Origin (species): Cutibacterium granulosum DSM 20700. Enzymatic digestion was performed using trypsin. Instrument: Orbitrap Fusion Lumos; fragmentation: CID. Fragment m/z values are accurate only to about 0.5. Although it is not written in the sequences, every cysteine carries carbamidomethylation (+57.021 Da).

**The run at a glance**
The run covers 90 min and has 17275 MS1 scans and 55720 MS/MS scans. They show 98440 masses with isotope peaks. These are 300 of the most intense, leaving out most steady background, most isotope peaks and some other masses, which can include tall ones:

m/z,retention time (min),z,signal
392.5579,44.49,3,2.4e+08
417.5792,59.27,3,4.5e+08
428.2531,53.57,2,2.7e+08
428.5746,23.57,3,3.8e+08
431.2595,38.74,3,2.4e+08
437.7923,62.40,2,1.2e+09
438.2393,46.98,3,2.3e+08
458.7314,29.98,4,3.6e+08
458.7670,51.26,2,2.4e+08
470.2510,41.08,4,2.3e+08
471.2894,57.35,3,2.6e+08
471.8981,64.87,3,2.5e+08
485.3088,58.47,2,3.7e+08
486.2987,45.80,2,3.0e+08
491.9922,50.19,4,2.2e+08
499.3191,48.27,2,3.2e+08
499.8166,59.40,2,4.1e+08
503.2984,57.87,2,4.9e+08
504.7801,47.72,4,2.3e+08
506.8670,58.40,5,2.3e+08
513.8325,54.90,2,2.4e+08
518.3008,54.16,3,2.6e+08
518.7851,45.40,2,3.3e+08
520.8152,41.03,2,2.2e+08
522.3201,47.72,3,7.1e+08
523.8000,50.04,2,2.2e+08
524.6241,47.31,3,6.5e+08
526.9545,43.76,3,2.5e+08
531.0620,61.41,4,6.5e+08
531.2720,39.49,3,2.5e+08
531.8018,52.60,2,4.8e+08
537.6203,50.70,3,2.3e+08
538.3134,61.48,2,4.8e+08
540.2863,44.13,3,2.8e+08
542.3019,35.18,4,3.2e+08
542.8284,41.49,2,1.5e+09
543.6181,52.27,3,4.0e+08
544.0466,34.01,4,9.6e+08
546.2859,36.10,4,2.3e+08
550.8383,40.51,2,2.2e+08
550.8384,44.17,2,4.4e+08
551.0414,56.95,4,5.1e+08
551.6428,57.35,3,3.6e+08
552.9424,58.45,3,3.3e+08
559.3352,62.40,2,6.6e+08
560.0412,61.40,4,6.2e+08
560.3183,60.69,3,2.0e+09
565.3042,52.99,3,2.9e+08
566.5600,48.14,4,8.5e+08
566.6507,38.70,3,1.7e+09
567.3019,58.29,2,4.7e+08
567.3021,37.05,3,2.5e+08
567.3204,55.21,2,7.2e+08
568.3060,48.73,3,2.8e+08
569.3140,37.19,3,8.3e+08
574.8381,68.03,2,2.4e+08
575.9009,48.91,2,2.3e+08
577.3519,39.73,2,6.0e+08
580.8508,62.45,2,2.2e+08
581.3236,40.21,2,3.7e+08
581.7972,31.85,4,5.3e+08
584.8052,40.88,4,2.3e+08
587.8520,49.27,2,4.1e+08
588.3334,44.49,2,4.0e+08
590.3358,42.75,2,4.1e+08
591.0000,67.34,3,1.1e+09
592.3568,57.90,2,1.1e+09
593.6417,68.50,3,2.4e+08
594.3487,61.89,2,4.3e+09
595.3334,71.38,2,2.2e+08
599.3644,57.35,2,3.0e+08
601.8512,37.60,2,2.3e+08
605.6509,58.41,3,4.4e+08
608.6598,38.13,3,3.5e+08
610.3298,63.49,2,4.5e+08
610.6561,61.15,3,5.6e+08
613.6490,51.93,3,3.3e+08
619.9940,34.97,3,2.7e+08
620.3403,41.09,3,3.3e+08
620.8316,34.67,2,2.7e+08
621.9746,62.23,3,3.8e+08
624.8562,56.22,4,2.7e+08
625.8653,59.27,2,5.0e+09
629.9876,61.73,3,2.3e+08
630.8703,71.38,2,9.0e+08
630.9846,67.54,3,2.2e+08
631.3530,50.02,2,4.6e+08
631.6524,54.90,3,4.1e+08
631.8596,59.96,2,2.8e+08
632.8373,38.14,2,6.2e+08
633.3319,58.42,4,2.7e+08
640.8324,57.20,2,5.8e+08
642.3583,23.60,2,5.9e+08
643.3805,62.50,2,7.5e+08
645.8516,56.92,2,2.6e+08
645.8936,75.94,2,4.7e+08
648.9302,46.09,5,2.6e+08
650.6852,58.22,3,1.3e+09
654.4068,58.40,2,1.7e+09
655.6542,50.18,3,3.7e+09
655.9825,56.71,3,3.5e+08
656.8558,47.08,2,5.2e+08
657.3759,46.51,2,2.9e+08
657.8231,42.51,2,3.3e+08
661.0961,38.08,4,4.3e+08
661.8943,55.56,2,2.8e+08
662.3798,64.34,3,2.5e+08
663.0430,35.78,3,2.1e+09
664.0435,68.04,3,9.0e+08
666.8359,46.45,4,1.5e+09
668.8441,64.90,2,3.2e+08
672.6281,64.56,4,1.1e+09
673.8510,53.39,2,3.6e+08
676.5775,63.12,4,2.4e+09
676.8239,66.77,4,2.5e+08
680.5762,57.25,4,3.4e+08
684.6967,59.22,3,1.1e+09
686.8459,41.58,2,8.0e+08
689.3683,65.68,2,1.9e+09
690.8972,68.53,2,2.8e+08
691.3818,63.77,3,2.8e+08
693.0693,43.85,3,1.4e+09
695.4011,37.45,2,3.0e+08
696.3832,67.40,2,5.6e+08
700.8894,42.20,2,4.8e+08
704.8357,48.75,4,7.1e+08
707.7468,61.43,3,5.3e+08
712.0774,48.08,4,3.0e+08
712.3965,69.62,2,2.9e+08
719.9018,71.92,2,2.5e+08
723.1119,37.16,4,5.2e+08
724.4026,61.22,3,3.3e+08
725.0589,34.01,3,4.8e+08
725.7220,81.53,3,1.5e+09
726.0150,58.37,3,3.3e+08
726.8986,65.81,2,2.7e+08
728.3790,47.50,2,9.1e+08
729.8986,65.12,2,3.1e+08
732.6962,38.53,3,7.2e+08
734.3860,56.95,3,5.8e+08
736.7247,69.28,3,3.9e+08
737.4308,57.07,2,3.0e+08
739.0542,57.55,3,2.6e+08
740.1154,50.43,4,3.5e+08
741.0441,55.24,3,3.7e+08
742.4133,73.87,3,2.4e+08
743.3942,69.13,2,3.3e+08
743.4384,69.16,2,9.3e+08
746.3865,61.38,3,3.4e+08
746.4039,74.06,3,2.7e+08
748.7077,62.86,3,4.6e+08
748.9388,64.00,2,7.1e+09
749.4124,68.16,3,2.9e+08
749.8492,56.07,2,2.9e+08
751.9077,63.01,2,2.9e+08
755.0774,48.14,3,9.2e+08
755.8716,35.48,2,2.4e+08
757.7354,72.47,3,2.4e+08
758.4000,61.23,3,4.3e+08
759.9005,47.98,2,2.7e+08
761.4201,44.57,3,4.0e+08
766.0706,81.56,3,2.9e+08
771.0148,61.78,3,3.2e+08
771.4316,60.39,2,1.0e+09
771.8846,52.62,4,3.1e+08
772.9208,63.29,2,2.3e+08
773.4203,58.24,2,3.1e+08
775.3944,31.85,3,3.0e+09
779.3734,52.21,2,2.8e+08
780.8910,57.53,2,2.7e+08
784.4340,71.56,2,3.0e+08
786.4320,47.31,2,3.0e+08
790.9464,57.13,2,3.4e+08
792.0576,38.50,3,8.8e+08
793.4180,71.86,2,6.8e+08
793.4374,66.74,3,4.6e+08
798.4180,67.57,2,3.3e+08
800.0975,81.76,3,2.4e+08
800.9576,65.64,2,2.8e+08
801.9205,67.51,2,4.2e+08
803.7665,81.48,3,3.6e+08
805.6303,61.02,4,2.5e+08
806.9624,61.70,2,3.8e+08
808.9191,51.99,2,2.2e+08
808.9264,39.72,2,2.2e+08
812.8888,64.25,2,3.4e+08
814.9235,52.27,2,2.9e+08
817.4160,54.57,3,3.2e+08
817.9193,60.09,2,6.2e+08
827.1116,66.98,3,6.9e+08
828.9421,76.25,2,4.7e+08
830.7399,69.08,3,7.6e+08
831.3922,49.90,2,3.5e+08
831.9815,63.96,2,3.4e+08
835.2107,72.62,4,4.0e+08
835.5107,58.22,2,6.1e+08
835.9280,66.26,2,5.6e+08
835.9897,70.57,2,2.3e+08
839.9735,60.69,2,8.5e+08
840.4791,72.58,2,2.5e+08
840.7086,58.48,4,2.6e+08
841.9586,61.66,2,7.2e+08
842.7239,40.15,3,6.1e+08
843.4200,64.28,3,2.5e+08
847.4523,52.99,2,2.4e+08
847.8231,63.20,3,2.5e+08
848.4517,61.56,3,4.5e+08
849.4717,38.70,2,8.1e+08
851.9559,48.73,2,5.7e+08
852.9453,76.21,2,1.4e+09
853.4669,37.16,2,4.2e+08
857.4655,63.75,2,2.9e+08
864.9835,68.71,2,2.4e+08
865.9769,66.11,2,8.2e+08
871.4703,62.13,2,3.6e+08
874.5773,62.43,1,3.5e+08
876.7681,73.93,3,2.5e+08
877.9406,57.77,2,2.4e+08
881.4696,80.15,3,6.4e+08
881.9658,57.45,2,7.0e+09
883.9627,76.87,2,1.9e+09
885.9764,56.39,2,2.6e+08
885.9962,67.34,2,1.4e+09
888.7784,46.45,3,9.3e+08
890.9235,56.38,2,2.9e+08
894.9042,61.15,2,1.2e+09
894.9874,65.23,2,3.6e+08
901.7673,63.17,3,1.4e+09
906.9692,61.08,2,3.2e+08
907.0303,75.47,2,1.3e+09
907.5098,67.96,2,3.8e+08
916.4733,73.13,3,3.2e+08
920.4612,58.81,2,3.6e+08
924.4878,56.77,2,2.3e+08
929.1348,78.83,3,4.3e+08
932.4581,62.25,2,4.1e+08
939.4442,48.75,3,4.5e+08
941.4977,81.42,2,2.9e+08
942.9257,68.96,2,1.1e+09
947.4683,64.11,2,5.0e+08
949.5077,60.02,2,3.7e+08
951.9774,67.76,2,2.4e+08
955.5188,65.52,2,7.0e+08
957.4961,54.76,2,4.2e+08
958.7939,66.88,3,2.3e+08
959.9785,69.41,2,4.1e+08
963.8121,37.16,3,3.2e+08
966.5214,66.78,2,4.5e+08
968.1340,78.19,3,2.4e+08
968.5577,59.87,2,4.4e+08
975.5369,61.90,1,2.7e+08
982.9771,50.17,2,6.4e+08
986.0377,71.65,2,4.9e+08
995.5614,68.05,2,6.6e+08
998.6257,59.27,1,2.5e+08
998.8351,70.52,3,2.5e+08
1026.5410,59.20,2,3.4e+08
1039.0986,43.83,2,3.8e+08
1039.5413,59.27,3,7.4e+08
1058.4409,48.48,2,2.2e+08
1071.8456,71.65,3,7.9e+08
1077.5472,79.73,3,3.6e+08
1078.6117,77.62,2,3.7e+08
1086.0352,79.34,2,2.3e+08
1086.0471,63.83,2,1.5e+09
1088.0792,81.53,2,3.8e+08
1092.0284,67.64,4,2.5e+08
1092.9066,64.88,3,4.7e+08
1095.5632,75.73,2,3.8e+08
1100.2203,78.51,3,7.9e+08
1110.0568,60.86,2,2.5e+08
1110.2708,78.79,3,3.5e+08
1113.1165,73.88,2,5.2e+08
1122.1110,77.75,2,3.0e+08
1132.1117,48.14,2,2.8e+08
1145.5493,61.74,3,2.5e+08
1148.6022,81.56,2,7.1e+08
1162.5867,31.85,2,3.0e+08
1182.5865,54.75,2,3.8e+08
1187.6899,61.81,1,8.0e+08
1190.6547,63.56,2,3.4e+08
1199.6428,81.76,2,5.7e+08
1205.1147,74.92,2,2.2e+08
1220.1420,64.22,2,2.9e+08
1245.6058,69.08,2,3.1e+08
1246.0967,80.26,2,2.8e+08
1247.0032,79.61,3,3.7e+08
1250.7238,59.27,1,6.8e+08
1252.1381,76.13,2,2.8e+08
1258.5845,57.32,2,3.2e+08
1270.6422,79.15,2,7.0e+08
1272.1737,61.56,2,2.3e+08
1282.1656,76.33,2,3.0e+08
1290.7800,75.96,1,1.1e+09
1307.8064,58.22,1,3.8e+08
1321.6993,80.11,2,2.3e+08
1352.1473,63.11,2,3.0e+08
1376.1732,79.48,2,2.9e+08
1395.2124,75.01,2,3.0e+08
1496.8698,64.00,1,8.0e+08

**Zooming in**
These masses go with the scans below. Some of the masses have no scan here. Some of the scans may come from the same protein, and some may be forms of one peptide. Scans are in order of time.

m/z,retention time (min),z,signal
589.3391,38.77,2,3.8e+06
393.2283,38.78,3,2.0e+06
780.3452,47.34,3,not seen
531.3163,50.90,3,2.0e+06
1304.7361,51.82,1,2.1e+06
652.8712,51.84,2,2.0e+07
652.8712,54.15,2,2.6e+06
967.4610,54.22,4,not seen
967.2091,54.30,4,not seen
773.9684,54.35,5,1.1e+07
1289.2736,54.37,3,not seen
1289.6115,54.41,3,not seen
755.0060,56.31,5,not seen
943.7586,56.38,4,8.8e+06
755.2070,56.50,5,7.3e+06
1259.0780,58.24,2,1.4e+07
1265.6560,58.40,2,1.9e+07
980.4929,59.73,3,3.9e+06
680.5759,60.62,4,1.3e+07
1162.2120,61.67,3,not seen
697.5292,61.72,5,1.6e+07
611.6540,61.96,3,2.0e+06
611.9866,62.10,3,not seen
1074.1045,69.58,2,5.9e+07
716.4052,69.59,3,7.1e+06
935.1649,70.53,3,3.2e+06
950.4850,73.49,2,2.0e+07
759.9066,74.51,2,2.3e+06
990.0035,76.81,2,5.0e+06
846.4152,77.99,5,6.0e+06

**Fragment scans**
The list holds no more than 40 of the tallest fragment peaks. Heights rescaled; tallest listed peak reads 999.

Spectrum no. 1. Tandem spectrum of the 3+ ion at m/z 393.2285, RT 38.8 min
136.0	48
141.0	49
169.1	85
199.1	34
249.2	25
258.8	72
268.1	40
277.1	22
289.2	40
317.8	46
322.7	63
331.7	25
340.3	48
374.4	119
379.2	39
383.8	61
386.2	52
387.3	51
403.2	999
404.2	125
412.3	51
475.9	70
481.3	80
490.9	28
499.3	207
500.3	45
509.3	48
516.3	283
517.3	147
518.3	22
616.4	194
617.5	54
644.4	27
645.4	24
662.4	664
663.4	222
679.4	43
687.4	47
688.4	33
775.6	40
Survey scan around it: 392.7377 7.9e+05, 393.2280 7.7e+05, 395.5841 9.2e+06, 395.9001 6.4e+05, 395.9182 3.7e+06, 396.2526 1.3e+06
Peak identities: 169.1 b2-17, 289.2 y2, 340.3 y5^2, 383.8 y6^2, 386.2 y3-17, 403.2 y3, 404.2 y3 M+1, 412.3 b4, 481.3 b5-18, 499.3 b5, 500.3 b5 M+1, 516.3 y4, 644.4 b6-18, 662.4 b6, 663.4 b6 M+1, 679.4 y5, 775.6 b7
ID: KGLLSYLNNR
Reliability: 99%
Source protein: Membrane protein (H641_07267, U1FA16)

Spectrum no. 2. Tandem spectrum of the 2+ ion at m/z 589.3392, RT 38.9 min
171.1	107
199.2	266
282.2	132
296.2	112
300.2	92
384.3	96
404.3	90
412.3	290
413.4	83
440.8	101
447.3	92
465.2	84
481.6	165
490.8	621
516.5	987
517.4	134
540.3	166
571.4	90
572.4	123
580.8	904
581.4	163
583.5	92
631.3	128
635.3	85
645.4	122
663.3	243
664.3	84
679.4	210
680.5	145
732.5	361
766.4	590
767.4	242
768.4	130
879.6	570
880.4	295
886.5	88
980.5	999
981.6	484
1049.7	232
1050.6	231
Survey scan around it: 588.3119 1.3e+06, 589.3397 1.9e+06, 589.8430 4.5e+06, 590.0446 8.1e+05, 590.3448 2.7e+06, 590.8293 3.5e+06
The same neutral mass as scan 1, at another charge and at about the same time. The peaks in common include that scan's b4, y4 and y5.
Peak identities: 282.2 b3-17, 412.3 b4, 413.4 b4 M+1, 516.5 y4, 517.4 y4 M+1, 580.8 prec-18^2, 645.4 b6-17, 679.4 y5, 766.4 y6, 767.4 y6 M+1, 879.6 y7, 880.4 y7 M+1, 1049.7 y9
ID: KGLLSYLNNR
Reliability: 99%
Source protein: Membrane protein (H641_07267, U1FA16)

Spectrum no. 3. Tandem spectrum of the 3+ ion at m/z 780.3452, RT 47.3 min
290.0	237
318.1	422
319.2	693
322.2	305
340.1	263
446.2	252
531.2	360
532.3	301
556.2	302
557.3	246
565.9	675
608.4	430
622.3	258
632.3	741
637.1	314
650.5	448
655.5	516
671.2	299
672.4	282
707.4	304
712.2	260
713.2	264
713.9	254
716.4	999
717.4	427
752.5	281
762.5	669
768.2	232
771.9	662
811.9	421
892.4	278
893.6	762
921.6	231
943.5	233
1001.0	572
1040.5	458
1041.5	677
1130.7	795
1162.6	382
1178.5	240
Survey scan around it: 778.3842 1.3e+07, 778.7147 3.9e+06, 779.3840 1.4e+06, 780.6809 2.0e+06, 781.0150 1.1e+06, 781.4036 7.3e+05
Peak identities: 319.2 y3, 322.2 b3-18, 340.1 b3, 531.2 y5, 556.2 b5, 632.3 y6, 650.5 b12^2, 655.5 b6, 712.2 b7, 713.2 y19^3, 892.4 y16^2, 893.6 y8, 1040.5 y9, 1162.6 b11
ID: SDHSEVGSSYIHFNFTPDGDK
Reliability: 99%
Source protein: UDP-N-acetylglucosamine pyrophosphorylase (L860_05070, A0A9X5LTN2)

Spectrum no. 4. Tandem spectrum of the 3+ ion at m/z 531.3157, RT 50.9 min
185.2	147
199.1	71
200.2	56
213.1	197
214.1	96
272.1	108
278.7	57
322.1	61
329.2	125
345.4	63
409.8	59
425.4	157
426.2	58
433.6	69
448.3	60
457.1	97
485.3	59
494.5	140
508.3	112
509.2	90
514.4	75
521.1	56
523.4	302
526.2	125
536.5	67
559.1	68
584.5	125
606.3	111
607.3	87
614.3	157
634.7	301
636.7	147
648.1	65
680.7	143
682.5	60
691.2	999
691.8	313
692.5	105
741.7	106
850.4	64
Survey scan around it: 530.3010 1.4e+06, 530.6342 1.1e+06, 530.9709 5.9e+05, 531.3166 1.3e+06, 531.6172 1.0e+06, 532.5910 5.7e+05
Peak identities: 185.2 a2, 213.1 b2, 409.8 y7^2, 425.4 b4, 426.2 b4 M+1, 485.3 b9-18^2, 494.5 b9^2, 508.3 y4, 526.2 b5, 584.5 y10^2
ID: VLIVTTFGRPGYLR
Reliability: 50%
Not ruled out: something unlisted (prob. 50%)
Source protein: Putative Two-component system response regulator (H641_08757, U1GEI1), if the peptide is right

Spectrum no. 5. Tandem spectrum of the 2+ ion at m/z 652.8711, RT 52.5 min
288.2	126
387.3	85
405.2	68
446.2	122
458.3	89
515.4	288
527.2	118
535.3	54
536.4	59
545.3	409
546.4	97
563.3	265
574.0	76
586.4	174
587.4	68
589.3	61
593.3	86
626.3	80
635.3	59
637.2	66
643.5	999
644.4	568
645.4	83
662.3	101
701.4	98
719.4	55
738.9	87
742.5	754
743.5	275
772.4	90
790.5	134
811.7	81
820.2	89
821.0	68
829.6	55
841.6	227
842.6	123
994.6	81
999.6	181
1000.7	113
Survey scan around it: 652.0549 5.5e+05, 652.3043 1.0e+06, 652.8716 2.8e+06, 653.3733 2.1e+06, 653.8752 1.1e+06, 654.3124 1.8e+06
Peak identities: 288.2 y2 or b3-18, 387.3 y3, 446.2 b5-18, 458.3 y4, 515.4 y5, 535.3 a6, 545.3 b6-18, 546.4 b6-18 M+1, 563.3 b6, 574.0 y12^2, 586.4 y6, 587.4 y6 M+1, 626.3 y7-17, 643.5 y7, 662.3 b7, 701.4 b8-18, 719.4 b8, 742.5 y8, 743.5 y8 M+1, 772.4 b9-18, 790.5 b9, 841.6 y9, 842.6 y9 M+1, 999.6 y11, 1000.7 y11 M+1
ID: TGFGTVVGAGAVLR
Reliability: 99%
Source protein: UDP-N-acetylglucosamine pyrophosphorylase (L860_05070, A0A9X5LTN2)

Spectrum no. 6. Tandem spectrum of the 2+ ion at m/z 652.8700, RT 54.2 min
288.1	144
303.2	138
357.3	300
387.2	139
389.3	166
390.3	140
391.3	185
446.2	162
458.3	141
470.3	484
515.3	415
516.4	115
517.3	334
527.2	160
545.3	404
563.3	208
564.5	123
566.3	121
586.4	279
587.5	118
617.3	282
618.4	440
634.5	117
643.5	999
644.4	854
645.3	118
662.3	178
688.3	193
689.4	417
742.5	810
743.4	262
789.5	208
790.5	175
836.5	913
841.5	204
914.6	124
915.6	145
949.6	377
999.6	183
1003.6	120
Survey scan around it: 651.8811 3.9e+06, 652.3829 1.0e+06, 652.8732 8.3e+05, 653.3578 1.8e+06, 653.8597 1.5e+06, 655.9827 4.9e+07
The same precursor as scan 5, but 2 min later. The peaks in common include scan 5's y3, y4, y5, y6, y7, y8, y9 and y11.
Peak identities: 288.1 b3-18 or y2, 387.2 y3, 446.2 b5-18, 458.3 y4, 515.3 y5, 516.4 y5 M+1, 545.3 b6-18, 563.3 b6, 586.4 y6, 587.5 y6 M+1, 643.5 y7, 662.3 b7, 742.5 y8, 743.4 y8 M+1, 841.5 y9, 999.6 y11
ID: TGFGTVVGAGAVLR
Reliability: 99%
Source protein: UDP-N-acetylglucosamine pyrophosphorylase (L860_05070, A0A9X5LTN2)

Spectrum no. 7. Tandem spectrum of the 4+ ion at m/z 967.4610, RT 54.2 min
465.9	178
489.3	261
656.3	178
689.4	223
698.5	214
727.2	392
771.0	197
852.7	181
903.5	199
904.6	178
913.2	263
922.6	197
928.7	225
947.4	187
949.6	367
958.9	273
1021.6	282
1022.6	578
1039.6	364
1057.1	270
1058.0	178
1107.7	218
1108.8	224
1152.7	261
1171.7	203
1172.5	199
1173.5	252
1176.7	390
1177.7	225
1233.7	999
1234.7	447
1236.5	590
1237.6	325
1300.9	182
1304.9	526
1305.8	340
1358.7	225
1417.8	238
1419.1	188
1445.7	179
Peak identities: 698.5 b14^2, 727.2 b15^2, 913.2 b19^2, 1021.6 y18^2, 1039.6 b11, 1057.1 y19^2, 1107.7 y20^2, 1152.7 b12, 1236.5 y23^2, 1300.9 y24^2
ID: VGRPGAIDASDLNEGAETAGMTLTSTHNLDSDWQAHK via the M+1 peak
Reliability: 80%
Not ruled out: VGRPGAIDASDLN(deam)EGAETAGMTLTSTHNLDSDWQAHK (prob. 5%); something unlisted (prob. 15%)
Source protein: DUF3052 domain-containing protein (H641_00839, U1FFD2)

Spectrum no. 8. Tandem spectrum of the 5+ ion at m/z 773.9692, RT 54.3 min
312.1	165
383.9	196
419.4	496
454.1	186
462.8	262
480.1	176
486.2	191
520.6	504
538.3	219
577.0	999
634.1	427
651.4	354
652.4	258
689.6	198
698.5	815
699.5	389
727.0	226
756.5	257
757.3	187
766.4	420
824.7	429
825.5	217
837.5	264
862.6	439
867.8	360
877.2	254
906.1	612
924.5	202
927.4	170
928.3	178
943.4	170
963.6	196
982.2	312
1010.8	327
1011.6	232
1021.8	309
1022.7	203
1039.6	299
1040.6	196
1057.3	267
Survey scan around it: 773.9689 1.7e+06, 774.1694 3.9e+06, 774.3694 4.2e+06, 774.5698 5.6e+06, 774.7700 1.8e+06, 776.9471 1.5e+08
Peak identities: 383.9 b8^2, 419.4 b9^2, 462.8 b10^2, 520.6 b11^2, 538.3 b6, 577.0 b12^2, 634.1 b13^2, 651.4 b7, 698.5 b14^2, 727.0 b15^2, 766.4 b8, 824.7 y23^3, 837.5 b9, 867.8 y24^3, 877.2 y15^2 or b18^2, 924.5 b10, 927.4 y16^2, 943.4 y26^3, 1010.8 y28^3, 1021.8 y18^2, 1039.6 b11, 1040.6 b11 M+1, 1057.3 y19^2 or b22^2
ID: VGRPGAIDASDLNEGAETAGMTLTSTHNLDSDWQAHK
Reliability: 90%
Source protein: DUF3052 domain-containing protein (H641_00839, U1FFD2)

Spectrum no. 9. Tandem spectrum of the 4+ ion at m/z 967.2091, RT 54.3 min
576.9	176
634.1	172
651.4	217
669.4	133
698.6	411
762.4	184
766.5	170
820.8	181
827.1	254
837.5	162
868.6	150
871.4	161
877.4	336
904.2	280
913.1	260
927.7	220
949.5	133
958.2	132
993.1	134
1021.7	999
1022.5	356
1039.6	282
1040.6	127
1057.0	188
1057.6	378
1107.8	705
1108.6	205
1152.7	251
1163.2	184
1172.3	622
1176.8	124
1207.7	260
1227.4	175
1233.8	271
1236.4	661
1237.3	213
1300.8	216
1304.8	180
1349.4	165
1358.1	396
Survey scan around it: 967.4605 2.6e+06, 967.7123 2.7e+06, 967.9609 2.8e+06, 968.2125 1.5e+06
Same neutral mass as scan 8, at another charge and at about the same time. The peaks in common include that scan's b8, b9, b11, b12^2, b13^2, b14^2, y16^2 and y18^2.
Peak identities: 576.9 b12^2, 634.1 b13^2, 651.4 b7 or y5-18, 669.4 y5, 698.6 b14^2, 762.4 b16^2, 766.5 b8, 827.1 b17^2, 837.5 b9, 868.6 b18-18^2, 871.4 y7, 877.4 b18^2, 904.2 b19-18^2, 913.1 b19^2, 927.7 y16^2, 993.1 y17^2, 1021.7 y18^2, 1022.5 b11-17 or b31-18^3, 1039.6 b11, 1040.6 b11 M+1, 1057.0 y19^2, 1107.8 y20^2, 1152.7 b12, 1172.3 y21^2, 1207.7 y22^2, 1227.4 y23-18^2, 1236.4 y23^2, 1300.8 y24^2, 1358.1 y25^2
ID: VGRPGAIDASDLNEGAETAGMTLTSTHNLDSDWQAHK
Reliability: 99%
Source protein: DUF3052 domain-containing protein (H641_00839, U1FFD2)

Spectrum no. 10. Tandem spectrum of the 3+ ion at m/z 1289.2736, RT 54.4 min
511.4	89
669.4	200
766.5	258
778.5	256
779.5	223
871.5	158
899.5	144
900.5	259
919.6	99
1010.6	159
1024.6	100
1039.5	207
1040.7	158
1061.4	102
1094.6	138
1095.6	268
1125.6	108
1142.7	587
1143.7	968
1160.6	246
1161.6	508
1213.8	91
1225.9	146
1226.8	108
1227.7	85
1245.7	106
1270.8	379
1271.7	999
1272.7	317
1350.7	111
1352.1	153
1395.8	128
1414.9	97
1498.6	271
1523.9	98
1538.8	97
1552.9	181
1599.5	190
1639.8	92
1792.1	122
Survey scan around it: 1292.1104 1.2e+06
Same neutral mass as scan 9, at another charge and at about the same time. The peaks in common include scan 9's b8, b11, y5 and y7.
Peak identities: 669.4 y5, 766.5 b8, 871.5 y7, 1010.6 y28^3, 1039.5 b11, 1040.7 b11 M+1, 1213.8 y10, 1350.7 y11, 1395.8 b14, 1498.6 b30^2, 1523.9 b16, 1538.8 y13, 1599.5 b32^2 or y30-18^2, 1639.8 y14, 1792.1 b35^2
ID: VGRPGAIDASDLNEGAETAGMTLTSTHNLDSDWQAHK
Reliability: 90%
Source protein: DUF3052 domain-containing protein (H641_00839, U1FFD2)

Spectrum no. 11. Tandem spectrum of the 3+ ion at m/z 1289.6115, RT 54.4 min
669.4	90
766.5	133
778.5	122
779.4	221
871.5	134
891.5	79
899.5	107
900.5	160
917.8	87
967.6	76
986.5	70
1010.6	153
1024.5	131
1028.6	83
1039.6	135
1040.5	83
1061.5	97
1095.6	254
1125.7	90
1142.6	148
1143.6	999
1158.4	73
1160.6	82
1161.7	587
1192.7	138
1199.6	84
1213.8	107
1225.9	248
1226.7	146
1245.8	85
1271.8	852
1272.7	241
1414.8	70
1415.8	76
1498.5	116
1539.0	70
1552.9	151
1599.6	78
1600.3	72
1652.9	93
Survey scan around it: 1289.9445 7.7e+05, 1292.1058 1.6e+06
Peak identities: 669.4 y5, 766.5 b8, 871.5 y7, 986.5 y8, 1010.6 y28^3, 1039.6 b11, 1040.5 b11 M+1, 1498.5 b30^2, 1539.0 y13, 1652.9 b17
ID: VGRPGAIDASDLNEGAETAGMTLTSTHNLDSDWQAHK via the M+1 peak
Reliability: 50%
Not ruled out: something unlisted (prob. 50%)
Source protein: DUF3052 domain-containing protein (H641_00839, U1FFD2), if the peptide is right

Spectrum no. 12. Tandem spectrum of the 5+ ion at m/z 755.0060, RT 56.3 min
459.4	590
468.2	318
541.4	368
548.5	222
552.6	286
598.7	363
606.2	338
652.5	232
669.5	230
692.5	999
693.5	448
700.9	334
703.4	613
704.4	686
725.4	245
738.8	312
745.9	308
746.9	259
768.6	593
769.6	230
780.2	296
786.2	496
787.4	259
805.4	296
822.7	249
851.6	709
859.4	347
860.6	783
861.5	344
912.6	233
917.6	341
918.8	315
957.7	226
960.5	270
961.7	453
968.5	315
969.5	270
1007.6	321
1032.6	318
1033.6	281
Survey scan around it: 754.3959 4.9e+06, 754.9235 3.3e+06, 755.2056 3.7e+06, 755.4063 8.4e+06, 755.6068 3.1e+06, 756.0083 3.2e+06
Peak identities: 459.4 y9^2, 468.2 b4, 652.5 y13^2 or b11-18^2, 692.5 y6, 693.5 y6 M+1, 768.6 b13^2, 860.6 y8, 861.5 y8 M+1, 917.6 y9, 957.7 y19^2, 1032.6 y10
ID: VRPDTPERQELVDNHAELLAALTVADGPAPAHVIR
Reliability: 90%
Source protein: UDP-N-acetylglucosamine pyrophosphorylase (L860_05070, A0A9X5LTN2)

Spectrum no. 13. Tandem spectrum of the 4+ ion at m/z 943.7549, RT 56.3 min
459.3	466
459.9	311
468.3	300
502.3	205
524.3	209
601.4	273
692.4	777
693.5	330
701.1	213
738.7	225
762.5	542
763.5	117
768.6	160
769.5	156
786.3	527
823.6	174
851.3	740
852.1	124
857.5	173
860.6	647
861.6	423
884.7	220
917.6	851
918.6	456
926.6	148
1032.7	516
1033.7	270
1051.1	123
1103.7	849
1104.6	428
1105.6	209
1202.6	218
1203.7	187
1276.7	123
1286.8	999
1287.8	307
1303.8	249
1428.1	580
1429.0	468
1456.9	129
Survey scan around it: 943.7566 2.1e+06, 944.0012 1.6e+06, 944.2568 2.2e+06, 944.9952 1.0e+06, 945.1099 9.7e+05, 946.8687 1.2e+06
Peak identities: 459.3 y9^2, 468.3 b4, 524.3 y4, 692.4 y6, 693.5 y6 M+1, 701.1 b18^3, 762.5 b20^3, 763.5 y7, 768.6 b13^2, 786.3 b21^3, 857.5 b23^3, 860.6 y8, 861.6 y8 M+1, 917.6 y9, 918.6 y9 M+1, 1032.7 y10, 1033.7 y10 M+1, 1051.1 b18^2, 1103.7 y11, 1104.6 y11 M+1, 1202.6 y12, 1203.7 y12 M+1, 1276.7 b23-18^2, 1303.8 y13, 1428.1 b26^2, 1456.9 b27^2
ID: VRPDTPERQELVDN(deam)HAELLAALTVADGPAPAHVIR
Reliability: 30%
Not ruled out: VRPDTPERQELVDNHAELLAALTVADGPAPAHVIR via the M+1 peak (prob. 20%); VRPDTPERQ(deam)ELVDNHAELLAALTVADGPAPAHVIR (prob. 15%); VRPDTPER(cit)QELVDNHAELLAALTVADGPAPAHVIR (prob. 5%); something unlisted (prob. 30%)
Source protein: UDP-N-acetylglucosamine pyrophosphorylase (L860_05070, A0A9X5LTN2), if the peptide is right

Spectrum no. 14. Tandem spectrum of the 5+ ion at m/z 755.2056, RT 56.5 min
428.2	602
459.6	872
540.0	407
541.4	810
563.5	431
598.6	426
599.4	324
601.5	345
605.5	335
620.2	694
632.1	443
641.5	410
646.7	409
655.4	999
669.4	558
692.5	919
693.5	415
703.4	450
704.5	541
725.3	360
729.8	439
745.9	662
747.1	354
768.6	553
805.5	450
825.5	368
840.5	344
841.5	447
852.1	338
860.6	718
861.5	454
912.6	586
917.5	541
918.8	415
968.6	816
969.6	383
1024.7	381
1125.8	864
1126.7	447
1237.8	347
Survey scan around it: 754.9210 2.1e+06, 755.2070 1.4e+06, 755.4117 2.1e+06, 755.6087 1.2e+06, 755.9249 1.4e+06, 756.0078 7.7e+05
Peak identities: 692.5 y6, 693.5 y6 M+1, 768.6 b13^2, 825.5 b14^2, 860.6 y8, 861.5 y8 M+1, 917.5 y9
ID: VRPDTPERQELVDNHAELLAALTVADGPAPAHVIR via the M+1 peak
Reliability: 50%
Not ruled out: VRPDTPERQ(deam)ELVDNHAELLAALTVADGPAPAHVIR (prob. 5%); VRPDTPERQELVDN(deam)HAELLAALTVADGPAPAHVIR (prob. 5%); something unlisted (prob. 40%)
Source protein: UDP-N-acetylglucosamine pyrophosphorylase (L860_05070, A0A9X5LTN2), if the peptide is right

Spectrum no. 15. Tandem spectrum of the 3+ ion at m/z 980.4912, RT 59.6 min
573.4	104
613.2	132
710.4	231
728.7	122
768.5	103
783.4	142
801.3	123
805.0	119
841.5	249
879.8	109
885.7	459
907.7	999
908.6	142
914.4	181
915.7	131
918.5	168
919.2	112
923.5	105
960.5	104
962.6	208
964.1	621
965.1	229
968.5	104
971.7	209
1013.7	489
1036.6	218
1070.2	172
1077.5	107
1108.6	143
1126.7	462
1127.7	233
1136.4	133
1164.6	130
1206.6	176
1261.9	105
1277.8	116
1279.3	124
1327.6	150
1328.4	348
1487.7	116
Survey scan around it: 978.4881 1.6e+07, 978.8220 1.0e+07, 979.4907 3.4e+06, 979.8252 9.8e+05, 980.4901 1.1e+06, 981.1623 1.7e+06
Peak identities: 573.4 y16^3, 613.2 b6, 710.4 y13^2, 783.4 b8-18, 801.3 b8, 885.7 y25^3, 907.7 y17^2, 914.4 b9, 964.1 y18^2, 1013.7 y19^2 or b10, 1070.2 y20^2, 1108.6 b11-18, 1126.7 b11, 1127.7 b11 M+1, 1279.3 y24^2, 1327.6 y25^2
ID: ADVPDDGMLVLPEAPAGVNRPVETASYR
Reliability: 90%
Source protein: UDP-N-acetylglucosamine pyrophosphorylase (L860_05070, A0A9X5LTN2)

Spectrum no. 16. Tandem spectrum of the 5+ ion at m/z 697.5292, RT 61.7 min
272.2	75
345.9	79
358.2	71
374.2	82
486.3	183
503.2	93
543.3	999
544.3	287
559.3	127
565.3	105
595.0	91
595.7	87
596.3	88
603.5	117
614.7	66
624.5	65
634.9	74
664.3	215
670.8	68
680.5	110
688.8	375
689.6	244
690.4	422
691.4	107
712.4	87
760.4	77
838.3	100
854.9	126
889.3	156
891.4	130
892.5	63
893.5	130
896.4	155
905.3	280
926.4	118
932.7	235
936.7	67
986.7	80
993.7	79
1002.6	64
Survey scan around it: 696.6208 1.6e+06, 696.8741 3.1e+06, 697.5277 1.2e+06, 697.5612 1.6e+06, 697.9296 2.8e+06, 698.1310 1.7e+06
Peak identities: 272.2 y2, 345.9 y6^2, 486.3 y4, 543.3 y5, 544.3 y5 M+1, 559.3 y16^3, 690.4 y6, 691.4 y6 M+1, 712.4 b7, 838.3 y16^2, 889.3 y17^2, 905.3 b16^2
ID: SDHSEVGSSYIHFNFTPDGDKTTASLFGDVPR
Reliability: 90%
Source protein: UDP-N-acetylglucosamine pyrophosphorylase (L860_05070, A0A9X5LTN2)

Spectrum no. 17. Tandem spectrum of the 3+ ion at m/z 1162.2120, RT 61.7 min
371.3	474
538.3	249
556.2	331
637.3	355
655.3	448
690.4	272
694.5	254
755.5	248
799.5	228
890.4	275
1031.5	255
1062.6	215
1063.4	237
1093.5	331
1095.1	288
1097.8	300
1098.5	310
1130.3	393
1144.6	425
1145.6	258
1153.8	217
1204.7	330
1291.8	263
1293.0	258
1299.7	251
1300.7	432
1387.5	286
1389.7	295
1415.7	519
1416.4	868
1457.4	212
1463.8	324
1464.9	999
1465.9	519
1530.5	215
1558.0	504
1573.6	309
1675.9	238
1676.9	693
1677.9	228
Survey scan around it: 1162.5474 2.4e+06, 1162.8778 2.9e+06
Against scan 3, the neutral mass is about 1145.60 Da heavier. The peaks in common include that scan's b5 and b6. Shifted by that mass, divided by the ion's charge: that scan's y19^3 to 1095.1 (y30^3 here).
Peak identities: 371.3 y3, 538.3 b5-18, 556.2 b5, 637.3 b6-18, 655.3 b6, 690.4 y6, 694.5 b7-18, 799.5 b8, 890.4 y8, 1062.6 y10, 1093.5 y20^2, 1095.1 y30^3, 1097.8 b20^2, 1291.8 y12, 1293.0 y12 M+1, 1299.7 b12, 1387.5 y25^2, 1415.7 y26^2, 1463.8 y14, 1558.0 b29^2, 1573.6 y29^2, 1675.9 y16
ID: SDHSEVGSSYIHFN(deam)FTPDGDKTTASLFGDVPR
Reliability: 55%
Not ruled out: SDHSEVGSSYIHFNFTPDGDKTTASLFGDVPR via the M+1 peak (prob. 15%); something unlisted (prob. 30%)
Source protein: UDP-N-acetylglucosamine pyrophosphorylase (L860_05070, A0A9X5LTN2), if the peptide is right

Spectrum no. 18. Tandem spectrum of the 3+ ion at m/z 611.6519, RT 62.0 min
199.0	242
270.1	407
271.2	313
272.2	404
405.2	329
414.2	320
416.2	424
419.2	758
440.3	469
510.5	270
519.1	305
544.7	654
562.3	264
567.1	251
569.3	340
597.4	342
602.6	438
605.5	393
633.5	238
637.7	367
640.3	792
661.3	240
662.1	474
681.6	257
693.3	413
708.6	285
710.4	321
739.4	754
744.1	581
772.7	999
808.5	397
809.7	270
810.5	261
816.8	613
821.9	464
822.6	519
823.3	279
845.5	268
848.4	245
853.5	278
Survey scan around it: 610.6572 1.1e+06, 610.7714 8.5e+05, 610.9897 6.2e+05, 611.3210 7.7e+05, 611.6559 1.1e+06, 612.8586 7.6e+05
Peak identities: 440.3 y3, 562.3 y10^2, 569.3 y4, 597.4 b11^2, 640.3 y5, 710.4 b6, 739.4 y6, 848.4 y15^2
ID: HDVTAWLSAIVAEQHR
Reliability: 90%
Source protein: UDP-N-acetylglucosamine pyrophosphorylase (L860_05070, A0A9X5LTN2)

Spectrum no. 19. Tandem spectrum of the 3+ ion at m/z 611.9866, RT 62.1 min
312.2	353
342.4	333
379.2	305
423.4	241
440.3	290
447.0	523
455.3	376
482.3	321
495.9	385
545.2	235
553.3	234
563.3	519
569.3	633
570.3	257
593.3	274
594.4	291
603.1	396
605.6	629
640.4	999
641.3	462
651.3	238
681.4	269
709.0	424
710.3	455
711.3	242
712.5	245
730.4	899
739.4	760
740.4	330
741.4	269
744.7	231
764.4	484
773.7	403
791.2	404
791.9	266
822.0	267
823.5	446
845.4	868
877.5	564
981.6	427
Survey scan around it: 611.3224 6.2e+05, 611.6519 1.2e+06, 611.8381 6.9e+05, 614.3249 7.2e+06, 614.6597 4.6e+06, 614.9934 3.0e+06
Peak identities: 312.2 y2, 440.3 y3, 569.3 y4, 570.3 y4 M+1, 640.4 y5, 641.3 y5 M+1, 710.3 b6, 711.3 b6 M+1, 739.4 y6, 740.4 y6 M+1, 791.2 y14^2, 823.5 b7
ID: HDVTAWLSAIVAEQHR via the M+1 peak
Reliability: 99%
Source protein: UDP-N-acetylglucosamine pyrophosphorylase (L860_05070, A0A9X5LTN2)

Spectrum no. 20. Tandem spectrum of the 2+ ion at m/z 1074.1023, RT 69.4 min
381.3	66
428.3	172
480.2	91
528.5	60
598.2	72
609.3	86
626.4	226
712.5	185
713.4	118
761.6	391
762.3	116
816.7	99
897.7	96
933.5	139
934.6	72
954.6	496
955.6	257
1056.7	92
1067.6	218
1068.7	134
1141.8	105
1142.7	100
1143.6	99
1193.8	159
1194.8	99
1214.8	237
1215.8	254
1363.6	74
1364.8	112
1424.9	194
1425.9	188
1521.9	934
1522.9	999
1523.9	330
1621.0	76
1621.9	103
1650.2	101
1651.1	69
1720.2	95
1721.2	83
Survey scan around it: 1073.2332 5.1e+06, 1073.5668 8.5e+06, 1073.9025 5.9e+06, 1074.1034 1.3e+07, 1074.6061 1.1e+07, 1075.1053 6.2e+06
Peak identities: 428.3 y4, 609.3 b6-17, 626.4 b6, 712.5 y8, 761.6 y16^2, 897.7 y10, 933.5 b9, 934.6 b9 M+1, 954.6 y11, 955.6 y11 M+1, 1067.6 y12, 1068.7 y12 M+1, 1193.8 b11, 1194.8 b11 M+1, 1214.8 y13, 1424.9 y15, 1425.9 y15 M+1, 1521.9 y16, 1522.9 y16 M+1, 1621.0 b17, 1650.2 y17, 1651.1 y17 M+1
ID: GVLLDQPPIFLGGQGGAVGPVR
Reliability: 99%
Source protein: UDP-N-acetylglucosamine pyrophosphorylase (L860_05070, A0A9X5LTN2)

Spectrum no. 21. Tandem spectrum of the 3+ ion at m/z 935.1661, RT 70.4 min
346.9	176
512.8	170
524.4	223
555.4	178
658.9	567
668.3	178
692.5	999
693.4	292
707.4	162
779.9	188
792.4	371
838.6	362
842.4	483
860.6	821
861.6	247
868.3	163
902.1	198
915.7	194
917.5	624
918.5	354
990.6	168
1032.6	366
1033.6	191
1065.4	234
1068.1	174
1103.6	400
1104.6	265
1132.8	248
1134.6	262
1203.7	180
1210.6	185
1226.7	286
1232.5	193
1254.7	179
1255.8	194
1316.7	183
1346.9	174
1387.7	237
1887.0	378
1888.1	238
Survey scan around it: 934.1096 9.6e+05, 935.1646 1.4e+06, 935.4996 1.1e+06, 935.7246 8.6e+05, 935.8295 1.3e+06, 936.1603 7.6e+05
Against scan 12, this peptide measures about 967.52 Da lighter. Shared peaks include scan 12's y6, y8, y9 and y10.
Peak identities: 346.9 y6^2, 524.4 y4, 658.9 b12^2, 692.5 y6, 693.4 y6 M+1, 779.9 y16^2, 792.4 b15-18^2, 860.6 y8, 861.6 y8 M+1, 917.5 y9, 918.5 y9 M+1, 1032.6 y10, 1033.6 y10 M+1, 1103.6 y11, 1316.7 b12, 1346.9 y26^2, 1387.7 b13, 1887.0 b18, 1888.1 b18 M+1
ID: (pyro)-QELVDNHAELLAALTVADGPAPAHVIR
Reliability: 90%
Source protein: UDP-N-acetylglucosamine pyrophosphorylase (L860_05070, A0A9X5LTN2)

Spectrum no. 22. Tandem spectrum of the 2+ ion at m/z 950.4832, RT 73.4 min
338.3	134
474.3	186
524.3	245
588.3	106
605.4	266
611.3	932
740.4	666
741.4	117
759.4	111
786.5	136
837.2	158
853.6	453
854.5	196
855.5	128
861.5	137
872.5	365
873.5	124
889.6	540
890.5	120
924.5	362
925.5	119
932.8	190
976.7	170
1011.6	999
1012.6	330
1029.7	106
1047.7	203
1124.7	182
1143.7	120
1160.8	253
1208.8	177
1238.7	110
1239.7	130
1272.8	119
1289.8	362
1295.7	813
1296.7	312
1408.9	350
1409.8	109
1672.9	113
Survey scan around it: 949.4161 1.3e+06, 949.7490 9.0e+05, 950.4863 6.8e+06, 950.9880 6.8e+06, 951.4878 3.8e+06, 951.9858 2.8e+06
Peak identities: 338.3 y2, 474.3 b4-18, 524.3 y3, 588.3 b5-17, 605.4 b5, 611.3 y4, 740.4 y5, 741.4 y5 M+1, 759.4 b7-17, 786.5 y13^2, 837.2 y14^2, 853.6 y6, 854.5 y6 M+1, 889.6 b8, 890.5 b8 M+1, 924.5 y7, 925.5 y7 M+1, 976.7 b9, 1011.6 y8, 1012.6 y8 M+1, 1029.7 b10-18, 1047.7 b10, 1124.7 y9, 1143.7 b11-17, 1160.8 b11, 1238.7 y10, 1272.8 b12-17, 1289.8 b12, 1295.7 y11, 1296.7 y11 M+1, 1408.9 y12, 1409.8 y12 M+1, 1672.9 y14
ID: NITYLGNLSALESWYR
Reliability: 99%
Source protein: UDP-N-acetylglucosamine pyrophosphorylase (L860_05070, A0A9X5LTN2)

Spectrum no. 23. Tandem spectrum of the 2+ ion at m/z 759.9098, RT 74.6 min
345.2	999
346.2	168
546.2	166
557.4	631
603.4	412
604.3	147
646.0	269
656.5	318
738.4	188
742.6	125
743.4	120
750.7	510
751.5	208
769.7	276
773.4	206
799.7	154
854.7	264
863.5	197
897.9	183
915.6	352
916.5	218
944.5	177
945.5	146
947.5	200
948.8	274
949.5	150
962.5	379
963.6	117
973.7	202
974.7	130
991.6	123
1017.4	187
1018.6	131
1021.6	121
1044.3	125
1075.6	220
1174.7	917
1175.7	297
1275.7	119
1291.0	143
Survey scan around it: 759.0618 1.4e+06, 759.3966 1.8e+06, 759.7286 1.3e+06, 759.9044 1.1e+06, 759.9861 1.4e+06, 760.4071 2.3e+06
Peak identities: 345.2 y3, 546.2 b5, 557.4 y5, 603.4 b6, 604.3 b6 M+1, 646.0 y12^2, 656.5 y6, 750.7 prec-18^2, 769.7 y7, 863.5 b8, 944.5 b9-18, 962.5 b9, 963.6 b9 M+1, 973.7 y9, 974.7 y9 M+1, 1075.6 b10, 1174.7 b11, 1175.7 b11 M+1, 1275.7 b12
ID: DLSDDGFIVLVTPK
Reliability: 99%
Source protein: DUF3052 domain-containing protein (H641_00839, U1FFD2)

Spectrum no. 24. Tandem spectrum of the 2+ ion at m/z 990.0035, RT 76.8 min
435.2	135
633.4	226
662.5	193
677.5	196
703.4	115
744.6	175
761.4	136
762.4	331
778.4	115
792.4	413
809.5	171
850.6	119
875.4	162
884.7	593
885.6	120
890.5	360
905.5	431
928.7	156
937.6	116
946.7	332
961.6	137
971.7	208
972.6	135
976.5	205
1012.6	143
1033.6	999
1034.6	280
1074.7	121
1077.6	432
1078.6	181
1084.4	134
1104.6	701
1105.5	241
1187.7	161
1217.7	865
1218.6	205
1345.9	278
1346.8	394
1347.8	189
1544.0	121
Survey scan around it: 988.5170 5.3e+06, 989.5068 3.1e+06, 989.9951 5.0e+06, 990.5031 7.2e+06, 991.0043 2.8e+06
Peak identities: 435.2 a4, 677.5 y6, 762.4 b7, 778.4 y16-18^2, 792.4 y7, 875.4 b8, 905.5 y8, 946.7 b9, 976.5 y9, 1033.6 y10, 1034.6 y10 M+1, 1074.7 b11, 1104.6 y11, 1105.5 y11 M+1, 1187.7 b12, 1217.7 y12, 1218.6 y12 M+1
ID: LEYGDAILAGALDCLASAR
Reliability: 90%
Source protein: UDP-N-acetylglucosamine pyrophosphorylase (L860_05070, A0A9X5LTN2)

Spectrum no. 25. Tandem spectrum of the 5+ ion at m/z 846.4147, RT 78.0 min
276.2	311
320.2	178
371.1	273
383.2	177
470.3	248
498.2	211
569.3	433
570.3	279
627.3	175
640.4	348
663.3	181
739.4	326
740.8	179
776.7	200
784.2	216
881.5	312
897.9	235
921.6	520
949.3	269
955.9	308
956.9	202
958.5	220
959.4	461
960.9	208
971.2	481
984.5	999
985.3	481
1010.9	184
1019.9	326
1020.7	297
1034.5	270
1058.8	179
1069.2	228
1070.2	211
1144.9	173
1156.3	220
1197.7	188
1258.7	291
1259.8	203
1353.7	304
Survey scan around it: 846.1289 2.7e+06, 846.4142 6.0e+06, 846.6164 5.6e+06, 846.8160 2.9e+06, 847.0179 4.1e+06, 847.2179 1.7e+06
Peak identities: 276.2 b3, 569.3 y4, 640.4 y5, 663.3 b8, 739.4 y6, 897.9 y23^3, 1058.8 y28^3, 1156.3 y30^3, 1353.7 b14
ID: FGAASGDGVEYLDAIATLNDEERHDVTAWLSAIVAEQHR via the M+1 peak
Reliability: 75%
Not ruled out: FGAASGDGVEYLDAIATLN(deam)DEERHDVTAWLSAIVAEQHR (prob. 10%)
Source protein: UDP-N-acetylglucosamine pyrophosphorylase (L860_05070, A0A9X5LTN2)

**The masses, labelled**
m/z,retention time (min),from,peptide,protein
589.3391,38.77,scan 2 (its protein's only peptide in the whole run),KGLLSYLNNR,Membrane protein (U1FA16) (rests on one peptide)
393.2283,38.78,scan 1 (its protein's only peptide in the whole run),KGLLSYLNNR,Membrane protein (U1FA16) (rests on one peptide)
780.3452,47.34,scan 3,SDHSEVGSSYIHFNFTPDGDK,UDP-N-acetylglucosamine pyrophosphorylase (A0A9X5LTN2)
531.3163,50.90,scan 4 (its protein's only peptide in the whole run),VLIVTTFGRPGYLR (uncertain),"Putative Two-component system response regulator (U1GEI1), if the peptide is right (rests on one peptide)"
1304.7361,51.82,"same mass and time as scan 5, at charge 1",TGFGTVVGAGAVLR,UDP-N-acetylglucosamine pyrophosphorylase (A0A9X5LTN2)
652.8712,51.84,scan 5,TGFGTVVGAGAVLR,UDP-N-acetylglucosamine pyrophosphorylase (A0A9X5LTN2)
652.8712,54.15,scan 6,TGFGTVVGAGAVLR,UDP-N-acetylglucosamine pyrophosphorylase (A0A9X5LTN2)
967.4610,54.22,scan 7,VGRPGAIDASDLNEGAETAGMTLTSTHNLDSDWQAHK via the M+1 peak (uncertain),DUF3052 domain-containing protein (U1FFD2)
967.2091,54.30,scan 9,VGRPGAIDASDLNEGAETAGMTLTSTHNLDSDWQAHK,DUF3052 domain-containing protein (U1FFD2)
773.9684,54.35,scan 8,VGRPGAIDASDLNEGAETAGMTLTSTHNLDSDWQAHK,DUF3052 domain-containing protein (U1FFD2)
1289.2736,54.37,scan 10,VGRPGAIDASDLNEGAETAGMTLTSTHNLDSDWQAHK,DUF3052 domain-containing protein (U1FFD2)
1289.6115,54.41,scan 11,VGRPGAIDASDLNEGAETAGMTLTSTHNLDSDWQAHK via the M+1 peak (only a guess),"DUF3052 domain-containing protein (U1FFD2), if the peptide is right"
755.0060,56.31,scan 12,VRPDTPERQELVDNHAELLAALTVADGPAPAHVIR,UDP-N-acetylglucosamine pyrophosphorylase (A0A9X5LTN2)
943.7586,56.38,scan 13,VRPDTPERQELVDN(deam)HAELLAALTVADGPAPAHVIR (only a guess),"UDP-N-acetylglucosamine pyrophosphorylase (A0A9X5LTN2), if the peptide is right"
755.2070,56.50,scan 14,VRPDTPERQELVDNHAELLAALTVADGPAPAHVIR via the M+1 peak (only a guess),"UDP-N-acetylglucosamine pyrophosphorylase (A0A9X5LTN2), if the peptide is right"
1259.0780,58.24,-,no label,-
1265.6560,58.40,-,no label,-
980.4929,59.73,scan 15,ADVPDDGMLVLPEAPAGVNRPVETASYR,UDP-N-acetylglucosamine pyrophosphorylase (A0A9X5LTN2)
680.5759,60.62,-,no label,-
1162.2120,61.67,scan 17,SDHSEVGSSYIHFN(deam)FTPDGDKTTASLFGDVPR (uncertain),"UDP-N-acetylglucosamine pyrophosphorylase (A0A9X5LTN2), if the peptide is right"
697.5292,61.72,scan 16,SDHSEVGSSYIHFNFTPDGDKTTASLFGDVPR,UDP-N-acetylglucosamine pyrophosphorylase (A0A9X5LTN2)
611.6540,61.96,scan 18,HDVTAWLSAIVAEQHR,UDP-N-acetylglucosamine pyrophosphorylase (A0A9X5LTN2)
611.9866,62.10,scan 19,HDVTAWLSAIVAEQHR via the M+1 peak,UDP-N-acetylglucosamine pyrophosphorylase (A0A9X5LTN2)
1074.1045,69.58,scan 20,GVLLDQPPIFLGGQGGAVGPVR,UDP-N-acetylglucosamine pyrophosphorylase (A0A9X5LTN2)
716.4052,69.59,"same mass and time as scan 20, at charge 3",GVLLDQPPIFLGGQGGAVGPVR,UDP-N-acetylglucosamine pyrophosphorylase (A0A9X5LTN2)
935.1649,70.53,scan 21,(pyro)-QELVDNHAELLAALTVADGPAPAHVIR,UDP-N-acetylglucosamine pyrophosphorylase (A0A9X5LTN2)
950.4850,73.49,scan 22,NITYLGNLSALESWYR,UDP-N-acetylglucosamine pyrophosphorylase (A0A9X5LTN2)
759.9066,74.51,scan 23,DLSDDGFIVLVTPK,DUF3052 domain-containing protein (U1FFD2)
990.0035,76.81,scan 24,LEYGDAILAGALDCLASAR,UDP-N-acetylglucosamine pyrophosphorylase (A0A9X5LTN2)
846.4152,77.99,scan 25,FGAASGDGVEYLDAIATLNDEERHDVTAWLSAIVAEQHR via the M+1 peak (uncertain),UDP-N-acetylglucosamine pyrophosphorylase (A0A9X5LTN2)

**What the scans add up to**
- Scans 3, 5, 6, 12, 15, 16, 18, 19, 20, 21, 22, 24 and 25: 11 peptides of UDP-N-acetylglucosamine pyrophosphorylase (L860_05070, A0A9X5LTN2). These scans cover residues 150-245, 254-269, 279-297, 311-345 and 347-385 of its 398 residues. Scans 13, 14 and 17 may belong here too.
- Scans 7, 8, 9, 10 and 23: 2 peptides of DUF3052 domain-containing protein (H641_00839, U1FFD2). These scans cover residues 75-125 of its 134 residues. Scan 11 may belong here too.